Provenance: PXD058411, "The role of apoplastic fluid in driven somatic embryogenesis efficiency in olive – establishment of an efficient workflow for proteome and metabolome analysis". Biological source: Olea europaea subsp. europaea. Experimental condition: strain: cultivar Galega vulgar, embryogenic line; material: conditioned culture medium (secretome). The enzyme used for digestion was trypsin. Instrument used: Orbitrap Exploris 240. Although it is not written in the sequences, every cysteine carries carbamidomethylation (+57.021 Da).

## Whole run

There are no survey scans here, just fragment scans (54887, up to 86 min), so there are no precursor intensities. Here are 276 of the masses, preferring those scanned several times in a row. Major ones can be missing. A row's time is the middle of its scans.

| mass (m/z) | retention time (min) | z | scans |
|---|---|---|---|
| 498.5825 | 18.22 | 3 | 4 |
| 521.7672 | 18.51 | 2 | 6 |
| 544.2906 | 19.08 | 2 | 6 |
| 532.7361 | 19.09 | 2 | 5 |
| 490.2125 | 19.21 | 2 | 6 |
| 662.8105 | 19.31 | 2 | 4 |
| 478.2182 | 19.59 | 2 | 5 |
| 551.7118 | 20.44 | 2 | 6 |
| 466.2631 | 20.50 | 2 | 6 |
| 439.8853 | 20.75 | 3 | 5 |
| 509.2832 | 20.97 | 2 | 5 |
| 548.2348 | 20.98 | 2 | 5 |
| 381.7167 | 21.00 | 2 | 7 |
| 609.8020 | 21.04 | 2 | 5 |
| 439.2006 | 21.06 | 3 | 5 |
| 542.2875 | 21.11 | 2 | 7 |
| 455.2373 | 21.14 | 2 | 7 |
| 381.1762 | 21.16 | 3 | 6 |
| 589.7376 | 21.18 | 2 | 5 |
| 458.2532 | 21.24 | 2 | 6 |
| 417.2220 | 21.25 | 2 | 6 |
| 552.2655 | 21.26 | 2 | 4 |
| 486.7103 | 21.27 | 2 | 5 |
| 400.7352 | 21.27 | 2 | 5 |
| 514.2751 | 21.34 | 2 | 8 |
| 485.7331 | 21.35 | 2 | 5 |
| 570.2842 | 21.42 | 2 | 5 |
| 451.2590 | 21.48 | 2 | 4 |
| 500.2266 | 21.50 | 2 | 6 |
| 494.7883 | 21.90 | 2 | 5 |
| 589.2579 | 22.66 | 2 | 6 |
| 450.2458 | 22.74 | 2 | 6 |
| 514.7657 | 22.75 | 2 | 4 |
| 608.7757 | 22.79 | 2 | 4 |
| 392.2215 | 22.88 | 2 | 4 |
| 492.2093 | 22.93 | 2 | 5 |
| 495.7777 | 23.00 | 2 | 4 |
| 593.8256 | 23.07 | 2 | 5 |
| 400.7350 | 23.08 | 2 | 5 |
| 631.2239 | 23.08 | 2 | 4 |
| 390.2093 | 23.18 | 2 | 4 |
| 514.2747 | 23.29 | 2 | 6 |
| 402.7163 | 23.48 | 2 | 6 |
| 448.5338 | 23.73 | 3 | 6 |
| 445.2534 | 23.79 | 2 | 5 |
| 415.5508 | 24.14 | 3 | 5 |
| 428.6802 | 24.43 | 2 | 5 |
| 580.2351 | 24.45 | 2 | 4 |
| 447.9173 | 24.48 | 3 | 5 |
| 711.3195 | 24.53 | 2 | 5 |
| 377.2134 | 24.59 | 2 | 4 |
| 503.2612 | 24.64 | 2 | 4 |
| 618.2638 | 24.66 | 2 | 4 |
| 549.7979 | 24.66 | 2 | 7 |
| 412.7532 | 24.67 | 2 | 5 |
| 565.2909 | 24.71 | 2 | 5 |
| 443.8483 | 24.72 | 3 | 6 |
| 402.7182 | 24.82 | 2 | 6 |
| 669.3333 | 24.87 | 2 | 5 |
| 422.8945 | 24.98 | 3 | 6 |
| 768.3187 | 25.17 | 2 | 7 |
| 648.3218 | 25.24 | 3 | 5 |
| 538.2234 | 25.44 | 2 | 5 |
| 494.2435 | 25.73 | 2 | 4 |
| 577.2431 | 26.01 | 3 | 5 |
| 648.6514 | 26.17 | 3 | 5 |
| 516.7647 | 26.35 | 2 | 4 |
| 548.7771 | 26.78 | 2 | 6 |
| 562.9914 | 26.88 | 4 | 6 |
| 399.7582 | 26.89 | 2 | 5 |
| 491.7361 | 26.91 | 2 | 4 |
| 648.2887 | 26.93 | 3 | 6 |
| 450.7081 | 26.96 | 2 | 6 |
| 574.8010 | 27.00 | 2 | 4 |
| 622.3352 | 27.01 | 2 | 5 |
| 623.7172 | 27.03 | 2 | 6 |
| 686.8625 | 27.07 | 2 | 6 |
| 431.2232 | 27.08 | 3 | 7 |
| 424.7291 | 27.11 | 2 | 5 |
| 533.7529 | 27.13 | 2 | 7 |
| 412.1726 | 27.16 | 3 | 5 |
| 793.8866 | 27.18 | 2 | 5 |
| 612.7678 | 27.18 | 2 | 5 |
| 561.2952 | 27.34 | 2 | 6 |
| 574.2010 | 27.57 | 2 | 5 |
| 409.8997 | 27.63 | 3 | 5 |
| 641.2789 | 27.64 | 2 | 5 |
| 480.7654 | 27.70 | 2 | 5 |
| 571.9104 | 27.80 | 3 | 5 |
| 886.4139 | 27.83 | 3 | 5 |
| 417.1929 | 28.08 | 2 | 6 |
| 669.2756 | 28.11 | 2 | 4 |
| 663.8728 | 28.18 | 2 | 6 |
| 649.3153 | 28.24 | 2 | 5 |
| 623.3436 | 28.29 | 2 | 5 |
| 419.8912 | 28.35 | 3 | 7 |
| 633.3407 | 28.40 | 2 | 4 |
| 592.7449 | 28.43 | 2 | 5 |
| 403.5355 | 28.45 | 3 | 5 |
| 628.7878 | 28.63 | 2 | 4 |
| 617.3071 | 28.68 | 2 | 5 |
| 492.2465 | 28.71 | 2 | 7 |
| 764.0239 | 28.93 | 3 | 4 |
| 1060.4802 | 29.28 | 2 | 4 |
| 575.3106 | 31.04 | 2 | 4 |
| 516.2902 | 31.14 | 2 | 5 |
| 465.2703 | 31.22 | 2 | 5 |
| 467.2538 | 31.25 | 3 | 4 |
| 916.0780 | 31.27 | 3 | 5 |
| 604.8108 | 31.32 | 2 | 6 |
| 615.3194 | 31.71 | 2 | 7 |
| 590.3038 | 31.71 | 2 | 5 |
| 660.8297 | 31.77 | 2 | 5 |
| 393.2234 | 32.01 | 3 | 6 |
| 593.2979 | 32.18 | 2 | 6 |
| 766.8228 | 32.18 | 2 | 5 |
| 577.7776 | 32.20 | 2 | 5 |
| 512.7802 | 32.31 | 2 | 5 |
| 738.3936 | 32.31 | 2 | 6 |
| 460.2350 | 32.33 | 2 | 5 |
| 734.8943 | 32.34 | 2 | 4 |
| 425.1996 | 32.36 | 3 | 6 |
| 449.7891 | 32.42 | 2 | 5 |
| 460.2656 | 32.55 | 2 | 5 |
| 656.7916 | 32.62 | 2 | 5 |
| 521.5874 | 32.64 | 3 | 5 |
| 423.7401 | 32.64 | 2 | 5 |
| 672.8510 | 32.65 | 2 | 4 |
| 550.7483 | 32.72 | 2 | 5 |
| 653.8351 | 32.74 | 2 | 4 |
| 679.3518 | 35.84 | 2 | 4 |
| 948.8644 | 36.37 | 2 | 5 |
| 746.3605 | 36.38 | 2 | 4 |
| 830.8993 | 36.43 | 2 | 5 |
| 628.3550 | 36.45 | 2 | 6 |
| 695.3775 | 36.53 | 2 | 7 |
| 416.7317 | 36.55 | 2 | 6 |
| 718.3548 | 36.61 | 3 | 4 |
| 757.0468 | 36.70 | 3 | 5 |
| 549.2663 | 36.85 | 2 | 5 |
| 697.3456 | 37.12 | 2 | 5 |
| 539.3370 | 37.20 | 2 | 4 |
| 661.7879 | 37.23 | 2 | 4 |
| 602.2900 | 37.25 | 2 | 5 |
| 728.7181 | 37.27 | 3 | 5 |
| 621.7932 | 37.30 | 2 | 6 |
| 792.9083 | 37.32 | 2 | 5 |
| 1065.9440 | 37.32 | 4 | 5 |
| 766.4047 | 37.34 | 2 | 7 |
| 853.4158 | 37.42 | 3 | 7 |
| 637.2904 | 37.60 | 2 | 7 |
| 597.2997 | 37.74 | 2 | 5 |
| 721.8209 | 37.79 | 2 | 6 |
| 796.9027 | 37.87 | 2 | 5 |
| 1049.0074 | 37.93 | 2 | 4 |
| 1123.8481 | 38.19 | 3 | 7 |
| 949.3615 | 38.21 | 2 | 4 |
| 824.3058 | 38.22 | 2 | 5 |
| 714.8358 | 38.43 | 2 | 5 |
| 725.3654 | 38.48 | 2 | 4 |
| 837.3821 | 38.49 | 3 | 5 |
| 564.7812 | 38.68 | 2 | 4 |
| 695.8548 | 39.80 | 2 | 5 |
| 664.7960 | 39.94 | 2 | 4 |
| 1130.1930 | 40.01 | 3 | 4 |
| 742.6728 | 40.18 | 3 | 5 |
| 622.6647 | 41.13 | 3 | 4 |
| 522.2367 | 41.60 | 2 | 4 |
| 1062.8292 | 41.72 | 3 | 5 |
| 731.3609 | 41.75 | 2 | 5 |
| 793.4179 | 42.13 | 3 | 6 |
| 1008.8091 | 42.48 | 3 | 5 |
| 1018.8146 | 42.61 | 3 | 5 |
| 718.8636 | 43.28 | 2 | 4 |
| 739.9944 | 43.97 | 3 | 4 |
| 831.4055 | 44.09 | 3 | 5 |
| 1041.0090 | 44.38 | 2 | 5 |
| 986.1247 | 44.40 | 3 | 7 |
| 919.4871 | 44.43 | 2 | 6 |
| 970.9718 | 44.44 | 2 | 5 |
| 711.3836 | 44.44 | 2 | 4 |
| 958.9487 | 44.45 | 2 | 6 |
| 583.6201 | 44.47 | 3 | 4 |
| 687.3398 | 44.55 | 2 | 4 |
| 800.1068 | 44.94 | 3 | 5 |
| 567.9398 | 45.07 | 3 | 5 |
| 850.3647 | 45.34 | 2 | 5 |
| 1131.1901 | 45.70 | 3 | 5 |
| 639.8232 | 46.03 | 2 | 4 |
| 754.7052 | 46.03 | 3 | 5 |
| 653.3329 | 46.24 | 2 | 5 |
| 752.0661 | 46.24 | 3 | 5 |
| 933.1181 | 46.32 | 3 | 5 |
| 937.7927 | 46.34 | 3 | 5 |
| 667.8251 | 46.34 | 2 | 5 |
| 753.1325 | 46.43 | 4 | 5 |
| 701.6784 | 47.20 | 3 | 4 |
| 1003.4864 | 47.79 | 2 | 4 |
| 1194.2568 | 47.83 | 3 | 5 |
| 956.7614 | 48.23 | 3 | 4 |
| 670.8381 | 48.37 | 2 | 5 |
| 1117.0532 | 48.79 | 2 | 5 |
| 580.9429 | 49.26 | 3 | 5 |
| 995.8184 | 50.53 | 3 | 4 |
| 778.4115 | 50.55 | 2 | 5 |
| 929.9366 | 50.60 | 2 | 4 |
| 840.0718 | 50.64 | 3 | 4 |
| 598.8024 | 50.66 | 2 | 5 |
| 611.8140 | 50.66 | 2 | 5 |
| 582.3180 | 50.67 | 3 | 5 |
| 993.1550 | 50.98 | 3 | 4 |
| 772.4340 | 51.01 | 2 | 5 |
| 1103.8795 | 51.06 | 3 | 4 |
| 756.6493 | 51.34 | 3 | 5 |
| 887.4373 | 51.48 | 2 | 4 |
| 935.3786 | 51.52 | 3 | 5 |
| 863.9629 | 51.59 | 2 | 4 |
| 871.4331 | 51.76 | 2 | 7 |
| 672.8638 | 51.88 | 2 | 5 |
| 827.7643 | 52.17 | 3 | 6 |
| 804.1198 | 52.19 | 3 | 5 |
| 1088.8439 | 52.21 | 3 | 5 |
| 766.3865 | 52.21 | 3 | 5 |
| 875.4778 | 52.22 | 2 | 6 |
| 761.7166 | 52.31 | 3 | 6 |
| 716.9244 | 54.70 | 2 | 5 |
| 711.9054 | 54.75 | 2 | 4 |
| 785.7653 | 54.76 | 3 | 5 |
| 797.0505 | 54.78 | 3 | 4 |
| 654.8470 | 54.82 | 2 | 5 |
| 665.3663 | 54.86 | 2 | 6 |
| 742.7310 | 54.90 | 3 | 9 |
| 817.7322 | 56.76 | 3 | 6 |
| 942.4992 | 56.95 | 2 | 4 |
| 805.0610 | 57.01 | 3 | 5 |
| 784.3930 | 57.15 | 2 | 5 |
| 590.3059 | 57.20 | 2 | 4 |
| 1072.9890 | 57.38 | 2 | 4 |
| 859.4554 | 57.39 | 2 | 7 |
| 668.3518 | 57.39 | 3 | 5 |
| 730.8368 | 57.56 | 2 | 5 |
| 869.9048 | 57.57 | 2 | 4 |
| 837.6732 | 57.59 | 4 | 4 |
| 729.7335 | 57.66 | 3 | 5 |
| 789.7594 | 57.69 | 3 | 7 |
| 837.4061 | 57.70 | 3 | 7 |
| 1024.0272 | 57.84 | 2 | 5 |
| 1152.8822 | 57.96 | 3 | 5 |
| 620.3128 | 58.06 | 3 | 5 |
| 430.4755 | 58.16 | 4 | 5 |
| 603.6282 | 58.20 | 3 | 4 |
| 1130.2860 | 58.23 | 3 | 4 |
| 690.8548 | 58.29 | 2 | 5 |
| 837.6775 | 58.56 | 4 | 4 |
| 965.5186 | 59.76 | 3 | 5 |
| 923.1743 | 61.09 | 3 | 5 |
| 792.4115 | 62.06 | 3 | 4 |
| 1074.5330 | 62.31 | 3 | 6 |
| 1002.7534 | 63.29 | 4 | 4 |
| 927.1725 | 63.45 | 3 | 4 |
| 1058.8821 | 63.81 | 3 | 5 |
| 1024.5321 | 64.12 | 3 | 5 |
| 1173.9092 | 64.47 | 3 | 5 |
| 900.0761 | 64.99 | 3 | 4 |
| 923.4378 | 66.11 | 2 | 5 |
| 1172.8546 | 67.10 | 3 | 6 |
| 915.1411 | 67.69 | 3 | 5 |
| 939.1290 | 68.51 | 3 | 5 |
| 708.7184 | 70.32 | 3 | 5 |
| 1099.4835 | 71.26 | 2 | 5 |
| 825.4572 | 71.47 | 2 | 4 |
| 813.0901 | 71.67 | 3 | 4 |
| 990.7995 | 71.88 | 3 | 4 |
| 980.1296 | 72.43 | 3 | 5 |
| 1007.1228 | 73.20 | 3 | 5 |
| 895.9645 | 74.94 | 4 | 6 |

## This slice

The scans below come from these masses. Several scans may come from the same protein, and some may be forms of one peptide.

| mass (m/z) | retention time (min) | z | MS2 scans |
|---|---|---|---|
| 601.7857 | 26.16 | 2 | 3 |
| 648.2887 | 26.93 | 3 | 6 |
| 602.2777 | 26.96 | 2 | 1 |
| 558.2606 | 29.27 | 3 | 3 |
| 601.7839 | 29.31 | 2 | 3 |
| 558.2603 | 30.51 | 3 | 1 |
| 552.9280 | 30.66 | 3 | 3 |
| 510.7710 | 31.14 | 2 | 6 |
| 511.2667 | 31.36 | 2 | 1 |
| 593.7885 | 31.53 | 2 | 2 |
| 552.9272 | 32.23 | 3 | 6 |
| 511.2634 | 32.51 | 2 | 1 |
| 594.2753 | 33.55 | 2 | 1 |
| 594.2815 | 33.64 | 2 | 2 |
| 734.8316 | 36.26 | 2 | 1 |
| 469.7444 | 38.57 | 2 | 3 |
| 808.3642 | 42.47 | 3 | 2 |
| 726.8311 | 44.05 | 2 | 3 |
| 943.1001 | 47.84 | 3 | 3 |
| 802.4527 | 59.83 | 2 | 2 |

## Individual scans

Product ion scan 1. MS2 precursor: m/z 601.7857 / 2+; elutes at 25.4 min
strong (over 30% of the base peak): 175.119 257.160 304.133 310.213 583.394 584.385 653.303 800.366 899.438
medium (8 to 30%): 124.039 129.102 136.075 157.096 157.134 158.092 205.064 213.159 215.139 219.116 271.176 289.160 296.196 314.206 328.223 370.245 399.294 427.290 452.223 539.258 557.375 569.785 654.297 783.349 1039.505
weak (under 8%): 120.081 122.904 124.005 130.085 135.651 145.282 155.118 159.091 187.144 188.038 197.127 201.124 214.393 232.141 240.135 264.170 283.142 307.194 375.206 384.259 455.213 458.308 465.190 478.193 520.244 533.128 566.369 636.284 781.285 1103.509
Assigned peaks: 800.366 is y7, 175.119 is y1, 899.438 is y8, 653.303 is y6, 304.133 is b3, 539.258 is y5, 205.064 is GM(ox) internal, 158.092 is y1-NH3, 569.785 is p-CH4SO 2+, 289.160 is y3, 452.223 is y4, 129.102 is a2, 783.349 is y7-NH3, 157.096 is b2, 136.075 is immonium Y, 240.135 is b3-CH4SO, 1103.509 is y10, 636.284 is y6-NH3, 232.141 is y2, 120.081 is immonium F
Potential peptides:
1. VGM(ox)VFNSYGGR [0.99]
From: Berberine bridge enzyme-like 21 (OLEA9_A087760, A0A8S0TPM4)

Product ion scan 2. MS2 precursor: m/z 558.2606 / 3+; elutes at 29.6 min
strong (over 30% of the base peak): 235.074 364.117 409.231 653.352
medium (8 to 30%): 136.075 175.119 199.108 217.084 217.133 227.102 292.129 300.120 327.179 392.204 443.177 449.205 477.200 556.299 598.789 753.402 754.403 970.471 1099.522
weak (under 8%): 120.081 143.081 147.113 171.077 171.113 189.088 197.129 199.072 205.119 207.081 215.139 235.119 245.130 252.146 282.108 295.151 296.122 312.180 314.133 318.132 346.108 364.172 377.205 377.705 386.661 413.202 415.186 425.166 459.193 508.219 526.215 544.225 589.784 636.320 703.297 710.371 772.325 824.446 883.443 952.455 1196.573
Assigned peaks: 653.352 is y5, 409.231 is y3, 364.117 is b3, 235.074 is b2, 477.200 is b4, 970.471 is y8, 227.102 is PE internal, 175.119 is y1, 754.403 is y6, 217.133 is PF-CO internal, 199.108 is TP internal, 556.299 is y4, 327.179 is y5 2+, 217.084 is SE internal, 443.177 is PESE internal, 598.789 is y10 2+, 449.205 is a4, 1099.522 is y9, 392.204 is y3-NH3, 300.120 is b3-CH4SO, 207.081 is a2, 296.122 is PES-H2O internal, 314.133 is PES internal, 245.130 is PF internal, 199.072 is SE-H2O internal, 589.784 is y10-H2O 2+, 544.225 is PESET internal, 1196.573 is y10, 413.202 is b4-CH4SO, 205.119 is y3 2+, 171.077 is b2-CH4SO, 883.443 is y7, 120.081 is immonium F, 189.088 is SE-CO internal, 459.193 is b4-H2O, 235.119 is PH internal, 346.108 is b3-H2O, 377.705 is y6 2+, 636.320 is y5-NH3, 312.180 is y2, 952.455 is y8-H2O, 703.297 is b6, 318.132 is SET internal, 772.325 is b7-H2O, 295.151 is y2-NH3, 415.186 is SETP internal, 171.113 is TP-CO internal
Potential peptides:
1. M(ox)SEIPESETPFPHR [0.99]
From: Berberine bridge enzyme-like 21 (OLEA9_A087760, A0A8S0TPM4)

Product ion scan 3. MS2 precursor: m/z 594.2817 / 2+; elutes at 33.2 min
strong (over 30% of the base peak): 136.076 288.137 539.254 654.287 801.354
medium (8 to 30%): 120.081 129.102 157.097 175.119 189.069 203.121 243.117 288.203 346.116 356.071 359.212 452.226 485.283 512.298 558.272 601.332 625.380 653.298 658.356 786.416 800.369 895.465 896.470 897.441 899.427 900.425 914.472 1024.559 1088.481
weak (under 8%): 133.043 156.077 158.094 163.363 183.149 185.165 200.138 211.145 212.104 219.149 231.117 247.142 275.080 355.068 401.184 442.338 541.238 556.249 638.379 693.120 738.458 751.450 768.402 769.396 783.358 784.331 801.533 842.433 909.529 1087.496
Against scan 1, this peptide measures about 15.01 Da lighter. Shared peaks include scan 1's b2, y1, y4 and y5. Moved by the same mass: scan 1's y10 to 1088.481.
Assigned peaks: 801.354 is y7, 539.254 is y5, 136.076 is immonium Y, 654.287 is y6, 288.137 is b3, 175.119 is y1, 900.425 is y8, 120.081 is immonium F, 1088.481 is y10, 203.121 is MV-CO internal, 452.226 is y4, 157.097 is b2, 129.102 is a2, 189.069 is GM internal, 231.117 is MV internal, 219.149 is VF-CO internal, 784.331 is y7-NH3, 158.094 is y1-NH3, 401.184 is y7 2+, 247.142 is VF internal
Potential peptides:
1. VGMVFN(deam)SYGGR [0.98]
From: Berberine bridge enzyme-like 21 (OLEA9_A087760, A0A8S0TPM4)

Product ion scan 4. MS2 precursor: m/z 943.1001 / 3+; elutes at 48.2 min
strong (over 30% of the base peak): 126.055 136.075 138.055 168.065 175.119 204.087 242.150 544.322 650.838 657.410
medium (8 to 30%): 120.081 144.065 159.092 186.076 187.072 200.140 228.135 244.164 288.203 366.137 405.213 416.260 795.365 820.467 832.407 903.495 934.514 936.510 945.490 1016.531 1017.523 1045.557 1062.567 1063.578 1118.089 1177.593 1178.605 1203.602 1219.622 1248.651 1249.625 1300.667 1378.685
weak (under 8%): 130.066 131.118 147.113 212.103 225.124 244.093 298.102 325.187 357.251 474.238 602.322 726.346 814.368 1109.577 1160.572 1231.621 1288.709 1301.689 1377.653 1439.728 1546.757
Assigned peaks: 175.119 is y1, 544.322 is y4, 242.150 is b2, 657.410 is y5, 136.075 is immonium Y, 934.514 is y7, 820.467 is y6, 1178.605 is y9 M+1, 416.260 is y3, 1177.593 is y9, 288.203 is y2, 1062.567 is y8, 159.092 is immonium W, 405.213 is b3, 1160.572 is y9-NH3, 225.124 is b2-NH3, 474.238 is b4-H2O
Potential peptides:
1. IQYSVNWEDEGEEADQNYIQQIR [0.99]
From: Berberine bridge enzyme-like 21 (OLEA9_A087760, A0A8S0TPM4)

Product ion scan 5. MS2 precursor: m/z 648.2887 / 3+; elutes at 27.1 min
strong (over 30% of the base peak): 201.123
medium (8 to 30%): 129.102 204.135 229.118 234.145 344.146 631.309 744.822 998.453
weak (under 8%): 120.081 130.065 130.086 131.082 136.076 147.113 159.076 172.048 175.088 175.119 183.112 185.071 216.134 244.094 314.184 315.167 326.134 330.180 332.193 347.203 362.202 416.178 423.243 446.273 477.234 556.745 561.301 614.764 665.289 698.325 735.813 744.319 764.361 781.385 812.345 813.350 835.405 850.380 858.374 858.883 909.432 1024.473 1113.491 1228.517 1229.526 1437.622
Assigned peaks: 201.123 is a2, 229.118 is b2, 344.146 is b3, 129.102 is y1-H2O, 204.135 is y2, 147.113 is y1, 136.076 is immonium Y, 332.193 is y3, 314.184 is y3-H2O, 315.167 is y3-NH3, 416.178 is DN(deam)GK internal, 130.086 is y1-NH3, 1229.526 is b12-NH3, 812.345 is y7, 556.745 is y10 2+, 244.094 is DQ internal, 159.076 is GT internal, 131.082 is GT-CO internal, 326.134 is b3-H2O
Potential peptides:
1. DLDIGTTDN(deam)GKDSYDQGK [0.90]
From: Berberine bridge enzyme-like 21 (OLEA9_A087760, A0A8S0TPM4)

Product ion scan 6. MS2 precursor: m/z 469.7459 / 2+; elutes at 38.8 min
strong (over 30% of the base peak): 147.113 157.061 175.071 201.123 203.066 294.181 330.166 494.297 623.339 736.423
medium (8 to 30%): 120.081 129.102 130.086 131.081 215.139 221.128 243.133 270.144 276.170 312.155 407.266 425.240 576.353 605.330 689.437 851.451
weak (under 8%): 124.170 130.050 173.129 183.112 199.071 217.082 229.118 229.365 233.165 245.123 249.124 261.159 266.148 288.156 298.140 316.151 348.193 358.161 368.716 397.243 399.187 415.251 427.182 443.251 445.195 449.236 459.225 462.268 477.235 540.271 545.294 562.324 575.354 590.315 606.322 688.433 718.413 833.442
Assigned peaks: 736.423 is y6, 623.339 is y5, 175.071 is a2, 294.181 is y2, 203.066 is b2, 494.297 is y4, 147.113 is y1, 330.166 is LES internal, 201.123 is SL internal, 312.155 is LES-H2O internal, 120.081 is immonium F, 129.102 is y1-H2O, 851.451 is y7, 605.330 is y5-H2O, 243.133 is LE internal, 130.086 is y1-NH3, 407.266 is y3, 276.170 is y2-H2O, 215.139 is LE-CO internal, 427.182 is b4-H2O, 199.071 is ES-H2O internal, 316.151 is b3, 229.118 is DL internal, 217.082 is ES internal, 443.251 is LESL internal, 445.195 is b4, 173.129 is SL-CO internal, 298.140 is b3-H2O, 348.193 is SLF internal, 358.161 is DLE internal, 261.159 is LF internal, 233.165 is LF-CO internal, 477.235 is ESLF internal, 718.413 is y6-H2O, 368.716 is y6 2+, 833.442 is y7-H2O, 288.156 is a3, 183.112 is SL-H2O internal
Potential peptides:
1. SDLESLFK [0.99]
From: Berberine bridge enzyme-like 21 (OLEA9_A087760, A0A8S0TPM4)

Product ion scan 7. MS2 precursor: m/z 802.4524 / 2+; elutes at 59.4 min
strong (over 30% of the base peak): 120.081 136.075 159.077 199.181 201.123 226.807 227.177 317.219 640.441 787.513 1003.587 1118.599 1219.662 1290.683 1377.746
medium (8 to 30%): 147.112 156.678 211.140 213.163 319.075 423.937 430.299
Assigned peaks: 640.441 is y6, 199.181 is a2, 120.081 is immonium F, 1290.683 is y12, 227.177 is b2, 1118.599 is y10, 1219.662 is y11, 159.077 is SA internal, 317.219 is y3, 787.513 is y7, 1377.746 is y13, 201.123 is LS internal, 1003.587 is y9, 430.299 is y4, 147.112 is y1
Potential peptides:
1. LLSATDSEFPLLGLK [0.99]
From: Berberine bridge enzyme-like 21 (OLEA9_A087760, A0A8S0TPM4)

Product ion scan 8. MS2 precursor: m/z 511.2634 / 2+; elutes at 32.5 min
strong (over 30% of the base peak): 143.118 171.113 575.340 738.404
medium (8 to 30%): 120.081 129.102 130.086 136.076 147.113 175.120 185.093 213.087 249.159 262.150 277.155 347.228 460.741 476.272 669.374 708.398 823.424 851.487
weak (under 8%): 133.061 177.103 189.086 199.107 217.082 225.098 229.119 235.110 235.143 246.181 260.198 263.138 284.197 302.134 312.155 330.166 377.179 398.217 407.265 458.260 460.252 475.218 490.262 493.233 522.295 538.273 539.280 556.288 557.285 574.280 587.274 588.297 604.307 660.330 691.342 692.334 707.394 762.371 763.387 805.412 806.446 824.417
Assigned peaks: 171.113 is a2, 823.424 is y7, 460.741 is y8 2+, 147.113 is y1, 120.081 is immonium F, 129.102 is y1-H2O, 130.086 is y1-NH3, 708.398 is y6, 522.295 is y4, 199.107 is b2, 260.198 is y2, 407.265 is y3, 805.412 is y7-H2O, 302.134 is DSV internal
Potential peptides:
1. TPDSVN(deam)FLK [0.99]
From: Berberine bridge enzyme-like 21 (OLEA9_A087760, A0A8S0TPM4)

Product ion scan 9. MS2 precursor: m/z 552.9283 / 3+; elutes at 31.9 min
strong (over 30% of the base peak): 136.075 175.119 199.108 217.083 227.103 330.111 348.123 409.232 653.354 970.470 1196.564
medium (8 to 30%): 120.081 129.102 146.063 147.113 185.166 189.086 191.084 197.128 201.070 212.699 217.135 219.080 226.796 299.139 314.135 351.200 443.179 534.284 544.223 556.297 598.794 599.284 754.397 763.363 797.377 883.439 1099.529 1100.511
Against scan 2, the neutral mass is about 16.00 Da lighter. Recurring here: scan 2's y4, y5, y6, y7, y8, y9, y10 and y10 2+. Moved by the same mass: that scan's b2 to 219.080, b3 to 348.123.
Assigned peaks: 653.354 is y5, 330.111 is b3-H2O, 970.470 is y8, 409.232 is y3, 175.119 is y1, 217.083 is SE internal, 227.103 is PE internal, 199.108 is TP internal, 348.123 is b3, 1196.564 is y10, 191.084 is a2, 120.081 is immonium F, 754.397 is y6, 443.179 is PESE internal, 314.135 is PES internal, 189.086 is SE-CO internal, 1099.529 is y9, 219.080 is b2, 598.794 is y10 2+, 883.439 is y7, 556.297 is y4, 201.070 is b2-H2O, 763.363 is y13 2+, 544.223 is PESET internal
Potential peptides:
1. MSEIPESETPFPHR [0.99]
From: Berberine bridge enzyme-like 21 (OLEA9_A087760, A0A8S0TPM4)

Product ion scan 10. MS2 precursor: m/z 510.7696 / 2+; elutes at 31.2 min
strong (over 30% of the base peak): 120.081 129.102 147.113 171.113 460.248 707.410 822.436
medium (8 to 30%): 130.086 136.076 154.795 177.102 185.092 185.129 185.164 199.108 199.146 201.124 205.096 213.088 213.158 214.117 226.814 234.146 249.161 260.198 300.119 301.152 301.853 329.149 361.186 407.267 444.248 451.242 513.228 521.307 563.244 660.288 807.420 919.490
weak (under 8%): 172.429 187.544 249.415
Relative to scan 8, the neutral mass is about 0.99 Da lighter. Recurring here: that scan's b2, y1, y2 and y3. Moved by the same mass, divided by the ion's charge: scan 8's y4 to 521.307, y6 to 707.410, y7 to 822.436, y8 2+ to 460.248.
Assigned peaks: 822.436 is y7, 460.248 is y8 2+, 120.081 is immonium F, 707.410 is y6, 171.113 is a2, 129.102 is y1-H2O, 147.113 is y1, 213.088 is PD internal, 919.490 is y8, 130.086 is y1-NH3, 521.307 is y4, 185.092 is PD-CO internal, 199.108 is b2, 513.228 is PDSVN internal, 260.198 is y2, 451.242 is y8-H2O 2+, 300.119 is PDS internal, 361.186 is VNF internal, 301.152 is SVN internal, 407.267 is y3, 214.117 is VN internal
Potential peptides:
1. TPDSVNFLK [0.99]
From: Berberine bridge enzyme-like 21 (OLEA9_A087760, A0A8S0TPM4)

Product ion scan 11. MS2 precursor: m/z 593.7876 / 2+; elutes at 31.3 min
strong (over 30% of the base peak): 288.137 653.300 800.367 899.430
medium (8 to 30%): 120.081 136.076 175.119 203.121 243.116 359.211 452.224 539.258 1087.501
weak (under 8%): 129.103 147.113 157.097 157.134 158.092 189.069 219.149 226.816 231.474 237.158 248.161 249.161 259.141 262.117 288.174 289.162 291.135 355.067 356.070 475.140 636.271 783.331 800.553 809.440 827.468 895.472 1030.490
Relative to scan 3, the neutral mass is about 0.99 Da lighter. Recurring here: that scan's b2, b3, y1, y4 and y5. Moved by the same mass: that scan's y6 to 653.300, y7 to 800.367, y8 to 899.430, y10 to 1087.501.
Assigned peaks: 800.367 is y7, 653.300 is y6, 899.430 is y8, 288.137 is b3, 1087.501 is y10, 539.258 is y5, 136.076 is immonium Y, 120.081 is immonium F, 452.224 is y4, 175.119 is y1, 129.103 is a2, 157.097 is b2, 189.069 is GM internal, 636.271 is y6-NH3, 158.092 is y1-NH3, 289.162 is y3, 262.117 is FN internal
Potential peptides:
1. VGMVFNSYGGR [0.99]
From: Berberine bridge enzyme-like 21 (OLEA9_A087760, A0A8S0TPM4)

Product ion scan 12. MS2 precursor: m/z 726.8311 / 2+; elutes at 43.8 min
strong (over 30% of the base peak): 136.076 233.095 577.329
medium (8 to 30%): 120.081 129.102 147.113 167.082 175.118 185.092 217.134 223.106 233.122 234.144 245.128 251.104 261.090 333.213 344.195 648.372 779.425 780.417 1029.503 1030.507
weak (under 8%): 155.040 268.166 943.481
Assigned peaks: 136.076 is immonium Y, 233.095 is a2, 577.329 is y5, 120.081 is immonium F, 261.090 is b2, 333.213 is y3, 251.104 is YS internal, 1030.507 is y9 M+1, 245.128 is PF internal, 234.144 is y2, 1029.503 is y9, 129.102 is y1-H2O, 223.106 is YS-CO internal, 344.195 is PFV internal, 147.113 is y1, 648.372 is y6, 217.134 is PF-CO internal
Potential peptides:
1. EMYSYMAPFVSK [0.99]
From: Berberine bridge enzyme-like 21 (OLEA9_A087760, A0A8S0TPM4)

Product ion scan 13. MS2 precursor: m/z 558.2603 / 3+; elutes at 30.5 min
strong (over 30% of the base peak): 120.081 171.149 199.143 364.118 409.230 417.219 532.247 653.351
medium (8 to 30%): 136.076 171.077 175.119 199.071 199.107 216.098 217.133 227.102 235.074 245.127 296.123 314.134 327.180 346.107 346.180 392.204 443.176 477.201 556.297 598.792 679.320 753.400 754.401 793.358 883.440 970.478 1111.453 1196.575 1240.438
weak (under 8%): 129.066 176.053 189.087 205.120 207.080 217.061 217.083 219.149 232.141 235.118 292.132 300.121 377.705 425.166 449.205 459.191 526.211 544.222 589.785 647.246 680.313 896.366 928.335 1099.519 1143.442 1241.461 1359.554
Same precursor as scan 2. The peaks in common include that scan's y5 2+, y6, y6 2+, y7, y8, y9, y10 and y10 2+.
Assigned peaks: 653.351 is y5, 120.081 is immonium F, 409.230 is y3, 364.118 is b3, 175.119 is y1, 235.074 is b2, 754.401 is y6, 227.102 is PE internal, 970.478 is y8, 199.107 is TP internal, 477.201 is b4, 598.792 is y10 2+, 217.133 is PF-CO internal, 392.204 is y3-NH3, 443.176 is PESE internal, 171.077 is b2-CH4SO, 556.297 is y4, 199.071 is SE-H2O internal, 1196.575 is y10, 327.180 is y5 2+, 245.127 is PF internal, 883.440 is y7, 314.134 is PES internal, 346.107 is b3-H2O, 296.123 is PES-H2O internal, 377.705 is y6 2+, 1099.519 is y9, 300.121 is b3-CH4SO, 449.205 is a4, 544.222 is PESET internal, 205.120 is y3 2+, 217.083 is SE internal, 189.087 is SE-CO internal, 217.061 is b2-H2O, 589.785 is y10-H2O 2+, 207.080 is a2, 459.191 is b4-H2O, 235.118 is PH internal
Potential peptides:
1. M(ox)SEIPESETPFPHR [0.99]
From: Berberine bridge enzyme-like 21 (OLEA9_A087760, A0A8S0TPM4)

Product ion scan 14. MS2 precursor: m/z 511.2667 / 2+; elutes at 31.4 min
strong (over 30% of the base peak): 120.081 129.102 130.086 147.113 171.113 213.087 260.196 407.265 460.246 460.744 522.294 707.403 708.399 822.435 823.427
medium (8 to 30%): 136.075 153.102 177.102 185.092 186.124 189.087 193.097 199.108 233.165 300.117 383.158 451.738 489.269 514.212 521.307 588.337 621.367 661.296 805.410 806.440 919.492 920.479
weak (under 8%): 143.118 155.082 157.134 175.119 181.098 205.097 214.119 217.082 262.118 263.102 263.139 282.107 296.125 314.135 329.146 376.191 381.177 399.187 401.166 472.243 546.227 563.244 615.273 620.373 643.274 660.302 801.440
Same precursor as scan 8. The peaks in common include that scan's b2, y1, y2, y3, y4, y6, y7 and y8 2+.
Assigned peaks: 823.427 is y7, 460.744 is y8 2+, 147.113 is y1, 120.081 is immonium F, 171.113 is a2, 708.399 is y6, 213.087 is PD internal, 130.086 is y1-NH3, 129.102 is y1-H2O, 407.265 is y3, 260.196 is y2, 522.294 is y4, 199.108 is b2, 185.092 is PD-CO internal, 920.479 is y8, 451.738 is y8-H2O 2+, 621.367 is y5, 805.410 is y7-H2O, 383.158 is b4-H2O, 399.187 is PDSV internal, 314.135 is b3, 615.273 is b6, 376.191 is N(deam)FL internal, 263.102 is N(deam)F internal, 181.098 is b2-H2O, 296.125 is b3-H2O, 401.166 is b4
Potential peptides:
1. TPDSVN(deam)FLK [0.98]
From: Berberine bridge enzyme-like 21 (OLEA9_A087760, A0A8S0TPM4)

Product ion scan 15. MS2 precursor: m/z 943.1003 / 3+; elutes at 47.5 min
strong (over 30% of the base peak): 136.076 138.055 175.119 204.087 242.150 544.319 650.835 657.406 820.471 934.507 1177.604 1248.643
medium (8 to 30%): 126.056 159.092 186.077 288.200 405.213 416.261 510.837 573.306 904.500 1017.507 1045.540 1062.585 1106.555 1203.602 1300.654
Same precursor as scan 4. Recurring here: that scan's y2, y3, y4, y5, y6, y7, y8 and y9.
Assigned peaks: 175.119 is y1, 657.406 is y5, 544.319 is y4, 242.150 is b2, 820.471 is y6, 934.507 is y7, 136.076 is immonium Y, 1177.604 is y9, 1248.643 is y10, 416.261 is y3, 573.306 is b5-H2O, 1062.585 is y8, 405.213 is b3, 1045.540 is y8-NH3, 288.200 is y2, 159.092 is immonium W
Potential peptides:
1. IQYSVNWEDEGEEADQNYIQQIR [0.99]
From: Berberine bridge enzyme-like 21 (OLEA9_A087760, A0A8S0TPM4)

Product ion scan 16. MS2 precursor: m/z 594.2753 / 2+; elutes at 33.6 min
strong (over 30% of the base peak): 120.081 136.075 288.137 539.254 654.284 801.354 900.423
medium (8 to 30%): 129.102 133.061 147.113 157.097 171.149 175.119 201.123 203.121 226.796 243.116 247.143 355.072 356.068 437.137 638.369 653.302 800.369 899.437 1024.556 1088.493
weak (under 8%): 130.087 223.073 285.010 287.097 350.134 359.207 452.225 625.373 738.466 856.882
Same precursor as scan 3 and at about the same time. Shared peaks include scan 3's b3, y1, y4, y5, y6, y7, y8 and y10.
Assigned peaks: 801.354 is y7, 136.075 is immonium Y, 539.254 is y5, 654.284 is y6, 288.137 is b3, 900.423 is y8, 120.081 is immonium F, 1088.493 is y10, 175.119 is y1, 157.097 is b2, 129.102 is a2, 247.143 is VF internal, 452.225 is y4, 350.134 is FN(deam)S internal
Potential peptides:
1. VGMVFN(deam)SYGGR [0.99]
From: Berberine bridge enzyme-like 21 (OLEA9_A087760, A0A8S0TPM4)

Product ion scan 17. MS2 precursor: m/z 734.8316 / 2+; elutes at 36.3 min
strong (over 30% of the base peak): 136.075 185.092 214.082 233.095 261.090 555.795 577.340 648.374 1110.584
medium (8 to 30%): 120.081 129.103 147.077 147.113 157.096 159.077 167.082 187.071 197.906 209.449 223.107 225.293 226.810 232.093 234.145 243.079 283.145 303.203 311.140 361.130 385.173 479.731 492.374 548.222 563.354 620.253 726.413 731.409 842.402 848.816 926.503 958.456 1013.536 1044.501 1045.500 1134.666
Against scan 12, the neutral mass is about 16.00 Da heavier. Recurring here: that scan's b2, y1, y2, y5 and y6. Moved by the same mass: scan 12's y9 to 1045.500.
Assigned peaks: 136.075 is immonium Y, 233.095 is a2, 577.340 is y5, 648.374 is y6, 261.090 is b2, 1045.500 is y9, 234.145 is y2, 147.113 is y1, 129.103 is y1-H2O, 120.081 is immonium F, 731.409 is y7-CH4SO, 958.456 is y8, 479.731 is y8 2+, 243.079 is b2-H2O
Potential peptides:
1. EMYSYM(ox)APFVSK [0.99]
From: Berberine bridge enzyme-like 21 (OLEA9_A087760, A0A8S0TPM4)

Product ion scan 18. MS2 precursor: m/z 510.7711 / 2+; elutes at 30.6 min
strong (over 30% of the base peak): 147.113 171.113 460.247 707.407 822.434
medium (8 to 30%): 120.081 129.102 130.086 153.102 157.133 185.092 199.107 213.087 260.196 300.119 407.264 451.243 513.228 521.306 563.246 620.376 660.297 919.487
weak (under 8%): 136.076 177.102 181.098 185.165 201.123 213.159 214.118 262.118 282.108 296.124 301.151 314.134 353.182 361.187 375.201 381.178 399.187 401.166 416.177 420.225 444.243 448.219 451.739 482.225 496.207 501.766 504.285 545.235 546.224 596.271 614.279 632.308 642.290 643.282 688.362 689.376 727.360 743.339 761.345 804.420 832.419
Same precursor as scan 10. Shared peaks include scan 10's y1, y2, y3, y4, y6, y7, y8 and y8 2+.
Assigned peaks: 460.247 is y8 2+, 822.434 is y7, 707.407 is y6, 171.113 is a2, 147.113 is y1, 213.087 is PD internal, 120.081 is immonium F, 919.487 is y8, 130.086 is y1-NH3, 129.102 is y1-H2O, 521.306 is y4, 199.107 is b2, 185.092 is PD-CO internal, 260.196 is y2, 620.376 is y5, 660.297 is PDSVNF internal, 407.264 is y3, 451.243 is y8-H2O 2+, 300.119 is PDS internal, 513.228 is PDSVN internal, 416.177 is DSVN internal, 614.279 is b6, 262.118 is NF internal, 314.134 is b3, 761.345 is b7, 301.151 is SVN internal, 448.219 is SVNF internal, 804.420 is y7-H2O, 375.201 is NFL internal, 743.339 is b7-H2O, 181.098 is b2-H2O, 214.118 is VN internal, 401.166 is b4, 282.108 is PDS-H2O internal, 361.187 is VNF internal, 596.271 is b6-H2O, 399.187 is PDSV internal, 482.225 is b5-H2O, 504.285 is y4-NH3, 501.766 is p-H2O 2+, 296.124 is b3-H2O
Potential peptides:
1. TPDSVNFLK [0.99]
From: Berberine bridge enzyme-like 21 (OLEA9_A087760, A0A8S0TPM4)

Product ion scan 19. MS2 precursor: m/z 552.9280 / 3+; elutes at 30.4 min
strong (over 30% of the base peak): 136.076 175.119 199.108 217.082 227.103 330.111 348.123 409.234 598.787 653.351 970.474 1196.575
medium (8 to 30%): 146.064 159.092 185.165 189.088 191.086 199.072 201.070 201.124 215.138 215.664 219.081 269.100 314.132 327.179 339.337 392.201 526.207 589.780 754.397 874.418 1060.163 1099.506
The same precursor as scan 9, but 2 min earlier. Recurring here: scan 9's y1, y3, y5, y6, y8, y9, y10 and y10 2+.
Assigned peaks: 653.351 is y5, 409.234 is y3, 330.111 is b3-H2O, 217.082 is SE internal, 1196.575 is y10, 970.474 is y8, 199.108 is TP internal, 598.787 is y10 2+, 348.123 is b3, 227.103 is PE internal, 175.119 is y1, 754.397 is y6, 201.070 is b2-H2O, 219.081 is b2, 392.201 is y3-NH3, 191.086 is a2, 1099.506 is y9, 327.179 is y5 2+, 189.088 is SE-CO internal, 589.780 is y10-H2O 2+, 314.132 is PES internal, 199.072 is SE-H2O internal
Potential peptides:
1. MSEIPESETPFPHR [0.99]
From: Berberine bridge enzyme-like 21 (OLEA9_A087760, A0A8S0TPM4)

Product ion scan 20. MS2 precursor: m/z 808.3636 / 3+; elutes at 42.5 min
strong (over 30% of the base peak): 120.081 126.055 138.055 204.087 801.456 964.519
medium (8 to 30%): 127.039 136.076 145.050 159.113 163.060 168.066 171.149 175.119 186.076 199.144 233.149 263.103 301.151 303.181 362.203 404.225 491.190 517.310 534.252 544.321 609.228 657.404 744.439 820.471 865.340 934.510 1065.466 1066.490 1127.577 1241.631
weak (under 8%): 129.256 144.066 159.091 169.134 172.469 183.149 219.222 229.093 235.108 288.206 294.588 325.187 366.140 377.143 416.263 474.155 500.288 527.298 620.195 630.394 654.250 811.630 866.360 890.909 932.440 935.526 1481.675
Compared with scan 4, this peptide measures about 404.21 Da lighter. The peaks in common include scan 4's y1, y2, y3, y4, y5, y6 and y7.
Assigned peaks: 175.119 is y1, 544.321 is y4, 136.076 is immonium Y, 657.404 is y5, 159.113 is a2, 820.471 is y6, 934.510 is y7, 301.151 is b3, 288.206 is y2, 416.263 is y3, 527.298 is y4-NH3, 159.091 is immonium W
Potential peptides:
1. SVNWEDEGEEADQNYIQQIR [0.90]
From: Berberine bridge enzyme-like 21 (OLEA9_A087760, A0A8S0TPM4)

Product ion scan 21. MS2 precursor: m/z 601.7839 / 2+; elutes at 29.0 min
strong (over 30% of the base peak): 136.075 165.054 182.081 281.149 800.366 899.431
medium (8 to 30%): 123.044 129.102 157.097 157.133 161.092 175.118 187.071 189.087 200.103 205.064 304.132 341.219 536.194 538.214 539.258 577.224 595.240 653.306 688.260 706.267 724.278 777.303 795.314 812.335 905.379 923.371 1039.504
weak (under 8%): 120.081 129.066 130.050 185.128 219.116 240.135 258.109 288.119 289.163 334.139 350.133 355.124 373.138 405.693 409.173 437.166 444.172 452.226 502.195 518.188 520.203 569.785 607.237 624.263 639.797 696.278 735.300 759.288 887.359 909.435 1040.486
The same precursor as scan 1, but 4 min later. The peaks in common include scan 1's b3, y1, y3, y4, y5, y6, y7 and y8.
Assigned peaks: 136.075 is immonium Y, 800.366 is y7, 899.431 is y8, 653.306 is y6, 304.132 is b3, 539.258 is y5, 175.118 is y1, 157.097 is b2, 129.102 is a2, 289.163 is y3, 569.785 is p-CH4SO 2+, 452.226 is y4, 120.081 is immonium F, 240.135 is b3-CH4SO
Potential peptides:
1. VGM(ox)VFNSYGGR [0.99]
From: Berberine bridge enzyme-like 21 (OLEA9_A087760, A0A8S0TPM4)

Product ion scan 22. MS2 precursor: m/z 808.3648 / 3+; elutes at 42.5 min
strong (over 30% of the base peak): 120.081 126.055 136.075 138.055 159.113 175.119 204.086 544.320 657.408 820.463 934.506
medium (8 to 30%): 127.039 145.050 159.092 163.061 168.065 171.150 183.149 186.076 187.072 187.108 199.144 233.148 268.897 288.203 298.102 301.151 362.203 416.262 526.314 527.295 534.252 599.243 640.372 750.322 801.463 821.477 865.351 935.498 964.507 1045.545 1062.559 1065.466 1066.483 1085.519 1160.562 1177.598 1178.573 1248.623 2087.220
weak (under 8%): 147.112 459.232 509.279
The same precursor as scan 20 and at about the same time. The peaks in common include scan 20's b3, y1, y2, y3, y4, y5, y6 and y7.
Assigned peaks: 544.320 is y4, 657.408 is y5, 934.506 is y7, 136.075 is immonium Y, 820.463 is y6, 159.113 is a2, 175.119 is y1, 187.108 is b2, 301.151 is b3, 416.262 is y3, 1177.598 is y9, 288.203 is y2, 187.072 is EG internal, 527.295 is y4-NH3, 1160.562 is y9-NH3, 159.092 is immonium W, 1062.559 is y8, 1248.623 is y10, 1045.545 is y8-NH3, 599.243 is b5-NH3, 640.372 is y5-NH3
Potential peptides:
1. SVNWEDEGEEADQNYIQQIR [0.99]
From: Berberine bridge enzyme-like 21 (OLEA9_A087760, A0A8S0TPM4)

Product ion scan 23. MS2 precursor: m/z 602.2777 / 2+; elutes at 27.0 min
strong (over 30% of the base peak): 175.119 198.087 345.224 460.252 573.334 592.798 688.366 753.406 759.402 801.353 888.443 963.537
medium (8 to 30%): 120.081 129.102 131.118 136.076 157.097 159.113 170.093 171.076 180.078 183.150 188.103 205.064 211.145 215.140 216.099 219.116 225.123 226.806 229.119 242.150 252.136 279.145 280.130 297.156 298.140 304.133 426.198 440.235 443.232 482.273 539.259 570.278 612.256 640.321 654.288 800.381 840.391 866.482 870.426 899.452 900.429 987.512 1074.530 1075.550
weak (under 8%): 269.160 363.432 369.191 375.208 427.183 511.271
Relative to scan 1, this peptide measures about 0.98 Da heavier. The peaks in common include that scan's b2, b3, y1 and y5. Moved by the same mass: that scan's y6 to 654.288, y7 to 801.353, y8 to 900.429.
Assigned peaks: 801.353 is y7, 175.119 is y1, 539.259 is y5, 900.429 is y8, 654.288 is y6, 304.133 is b3, 120.081 is immonium F, 570.278 is p-CH4SO 2+, 129.102 is a2, 157.097 is b2, 136.076 is immonium Y
Potential peptides:
1. VGM(ox)VFN(deam)SYGGR [0.99]
From: Berberine bridge enzyme-like 21 (OLEA9_A087760, A0A8S0TPM4)

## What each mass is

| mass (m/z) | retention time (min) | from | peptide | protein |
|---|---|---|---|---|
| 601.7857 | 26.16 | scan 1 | VGM(ox)VFNSYGGR | Berberine bridge enzyme-like 21 (A0A8S0TPM4) |
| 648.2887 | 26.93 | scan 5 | DLDIGTTDN(deam)GKDSYDQGK | Berberine bridge enzyme-like 21 (A0A8S0TPM4) |
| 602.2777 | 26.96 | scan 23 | VGM(ox)VFN(deam)SYGGR | Berberine bridge enzyme-like 21 (A0A8S0TPM4) |
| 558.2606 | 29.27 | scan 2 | M(ox)SEIPESETPFPHR | Berberine bridge enzyme-like 21 (A0A8S0TPM4) |
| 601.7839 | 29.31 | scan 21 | VGM(ox)VFNSYGGR | Berberine bridge enzyme-like 21 (A0A8S0TPM4) |
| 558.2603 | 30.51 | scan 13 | M(ox)SEIPESETPFPHR | Berberine bridge enzyme-like 21 (A0A8S0TPM4) |
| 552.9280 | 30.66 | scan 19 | MSEIPESETPFPHR | Berberine bridge enzyme-like 21 (A0A8S0TPM4) |
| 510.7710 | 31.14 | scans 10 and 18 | TPDSVNFLK | Berberine bridge enzyme-like 21 (A0A8S0TPM4) |
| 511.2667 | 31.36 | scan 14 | TPDSVN(deam)FLK | Berberine bridge enzyme-like 21 (A0A8S0TPM4) |
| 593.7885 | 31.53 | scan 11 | VGMVFNSYGGR | Berberine bridge enzyme-like 21 (A0A8S0TPM4) |
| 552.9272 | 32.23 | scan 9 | MSEIPESETPFPHR | Berberine bridge enzyme-like 21 (A0A8S0TPM4) |
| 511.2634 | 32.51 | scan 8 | TPDSVN(deam)FLK | Berberine bridge enzyme-like 21 (A0A8S0TPM4) |
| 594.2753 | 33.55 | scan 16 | VGMVFN(deam)SYGGR | Berberine bridge enzyme-like 21 (A0A8S0TPM4) |
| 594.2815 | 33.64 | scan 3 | VGMVFN(deam)SYGGR | Berberine bridge enzyme-like 21 (A0A8S0TPM4) |
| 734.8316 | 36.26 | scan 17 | EMYSYM(ox)APFVSK | Berberine bridge enzyme-like 21 (A0A8S0TPM4) |
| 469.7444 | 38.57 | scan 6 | SDLESLFK | Berberine bridge enzyme-like 21 (A0A8S0TPM4) |
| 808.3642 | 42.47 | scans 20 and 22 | SVNWEDEGEEADQNYIQQIR | Berberine bridge enzyme-like 21 (A0A8S0TPM4) |
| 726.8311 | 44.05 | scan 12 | EMYSYMAPFVSK | Berberine bridge enzyme-like 21 (A0A8S0TPM4) |
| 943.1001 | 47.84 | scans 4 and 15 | IQYSVNWEDEGEEADQNYIQQIR | Berberine bridge enzyme-like 21 (A0A8S0TPM4) |
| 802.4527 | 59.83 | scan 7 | LLSATDSEFPLLGLK | Berberine bridge enzyme-like 21 (A0A8S0TPM4) |

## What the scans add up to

- Scans 1, 2, 3, 4, 5, 6, 7, 8, 9, 10, 11, 12, 13, 14, 15, 16, 17, 18, 19, 20, 21, 22 and 23: 9 peptides of Berberine bridge enzyme-like 21 (OLEA9_A087760, A0A8S0TPM4). These scans cover residues 311-325, 357-365, 378-385, 393-417, 424-458 and 469-486 of its 531 residues.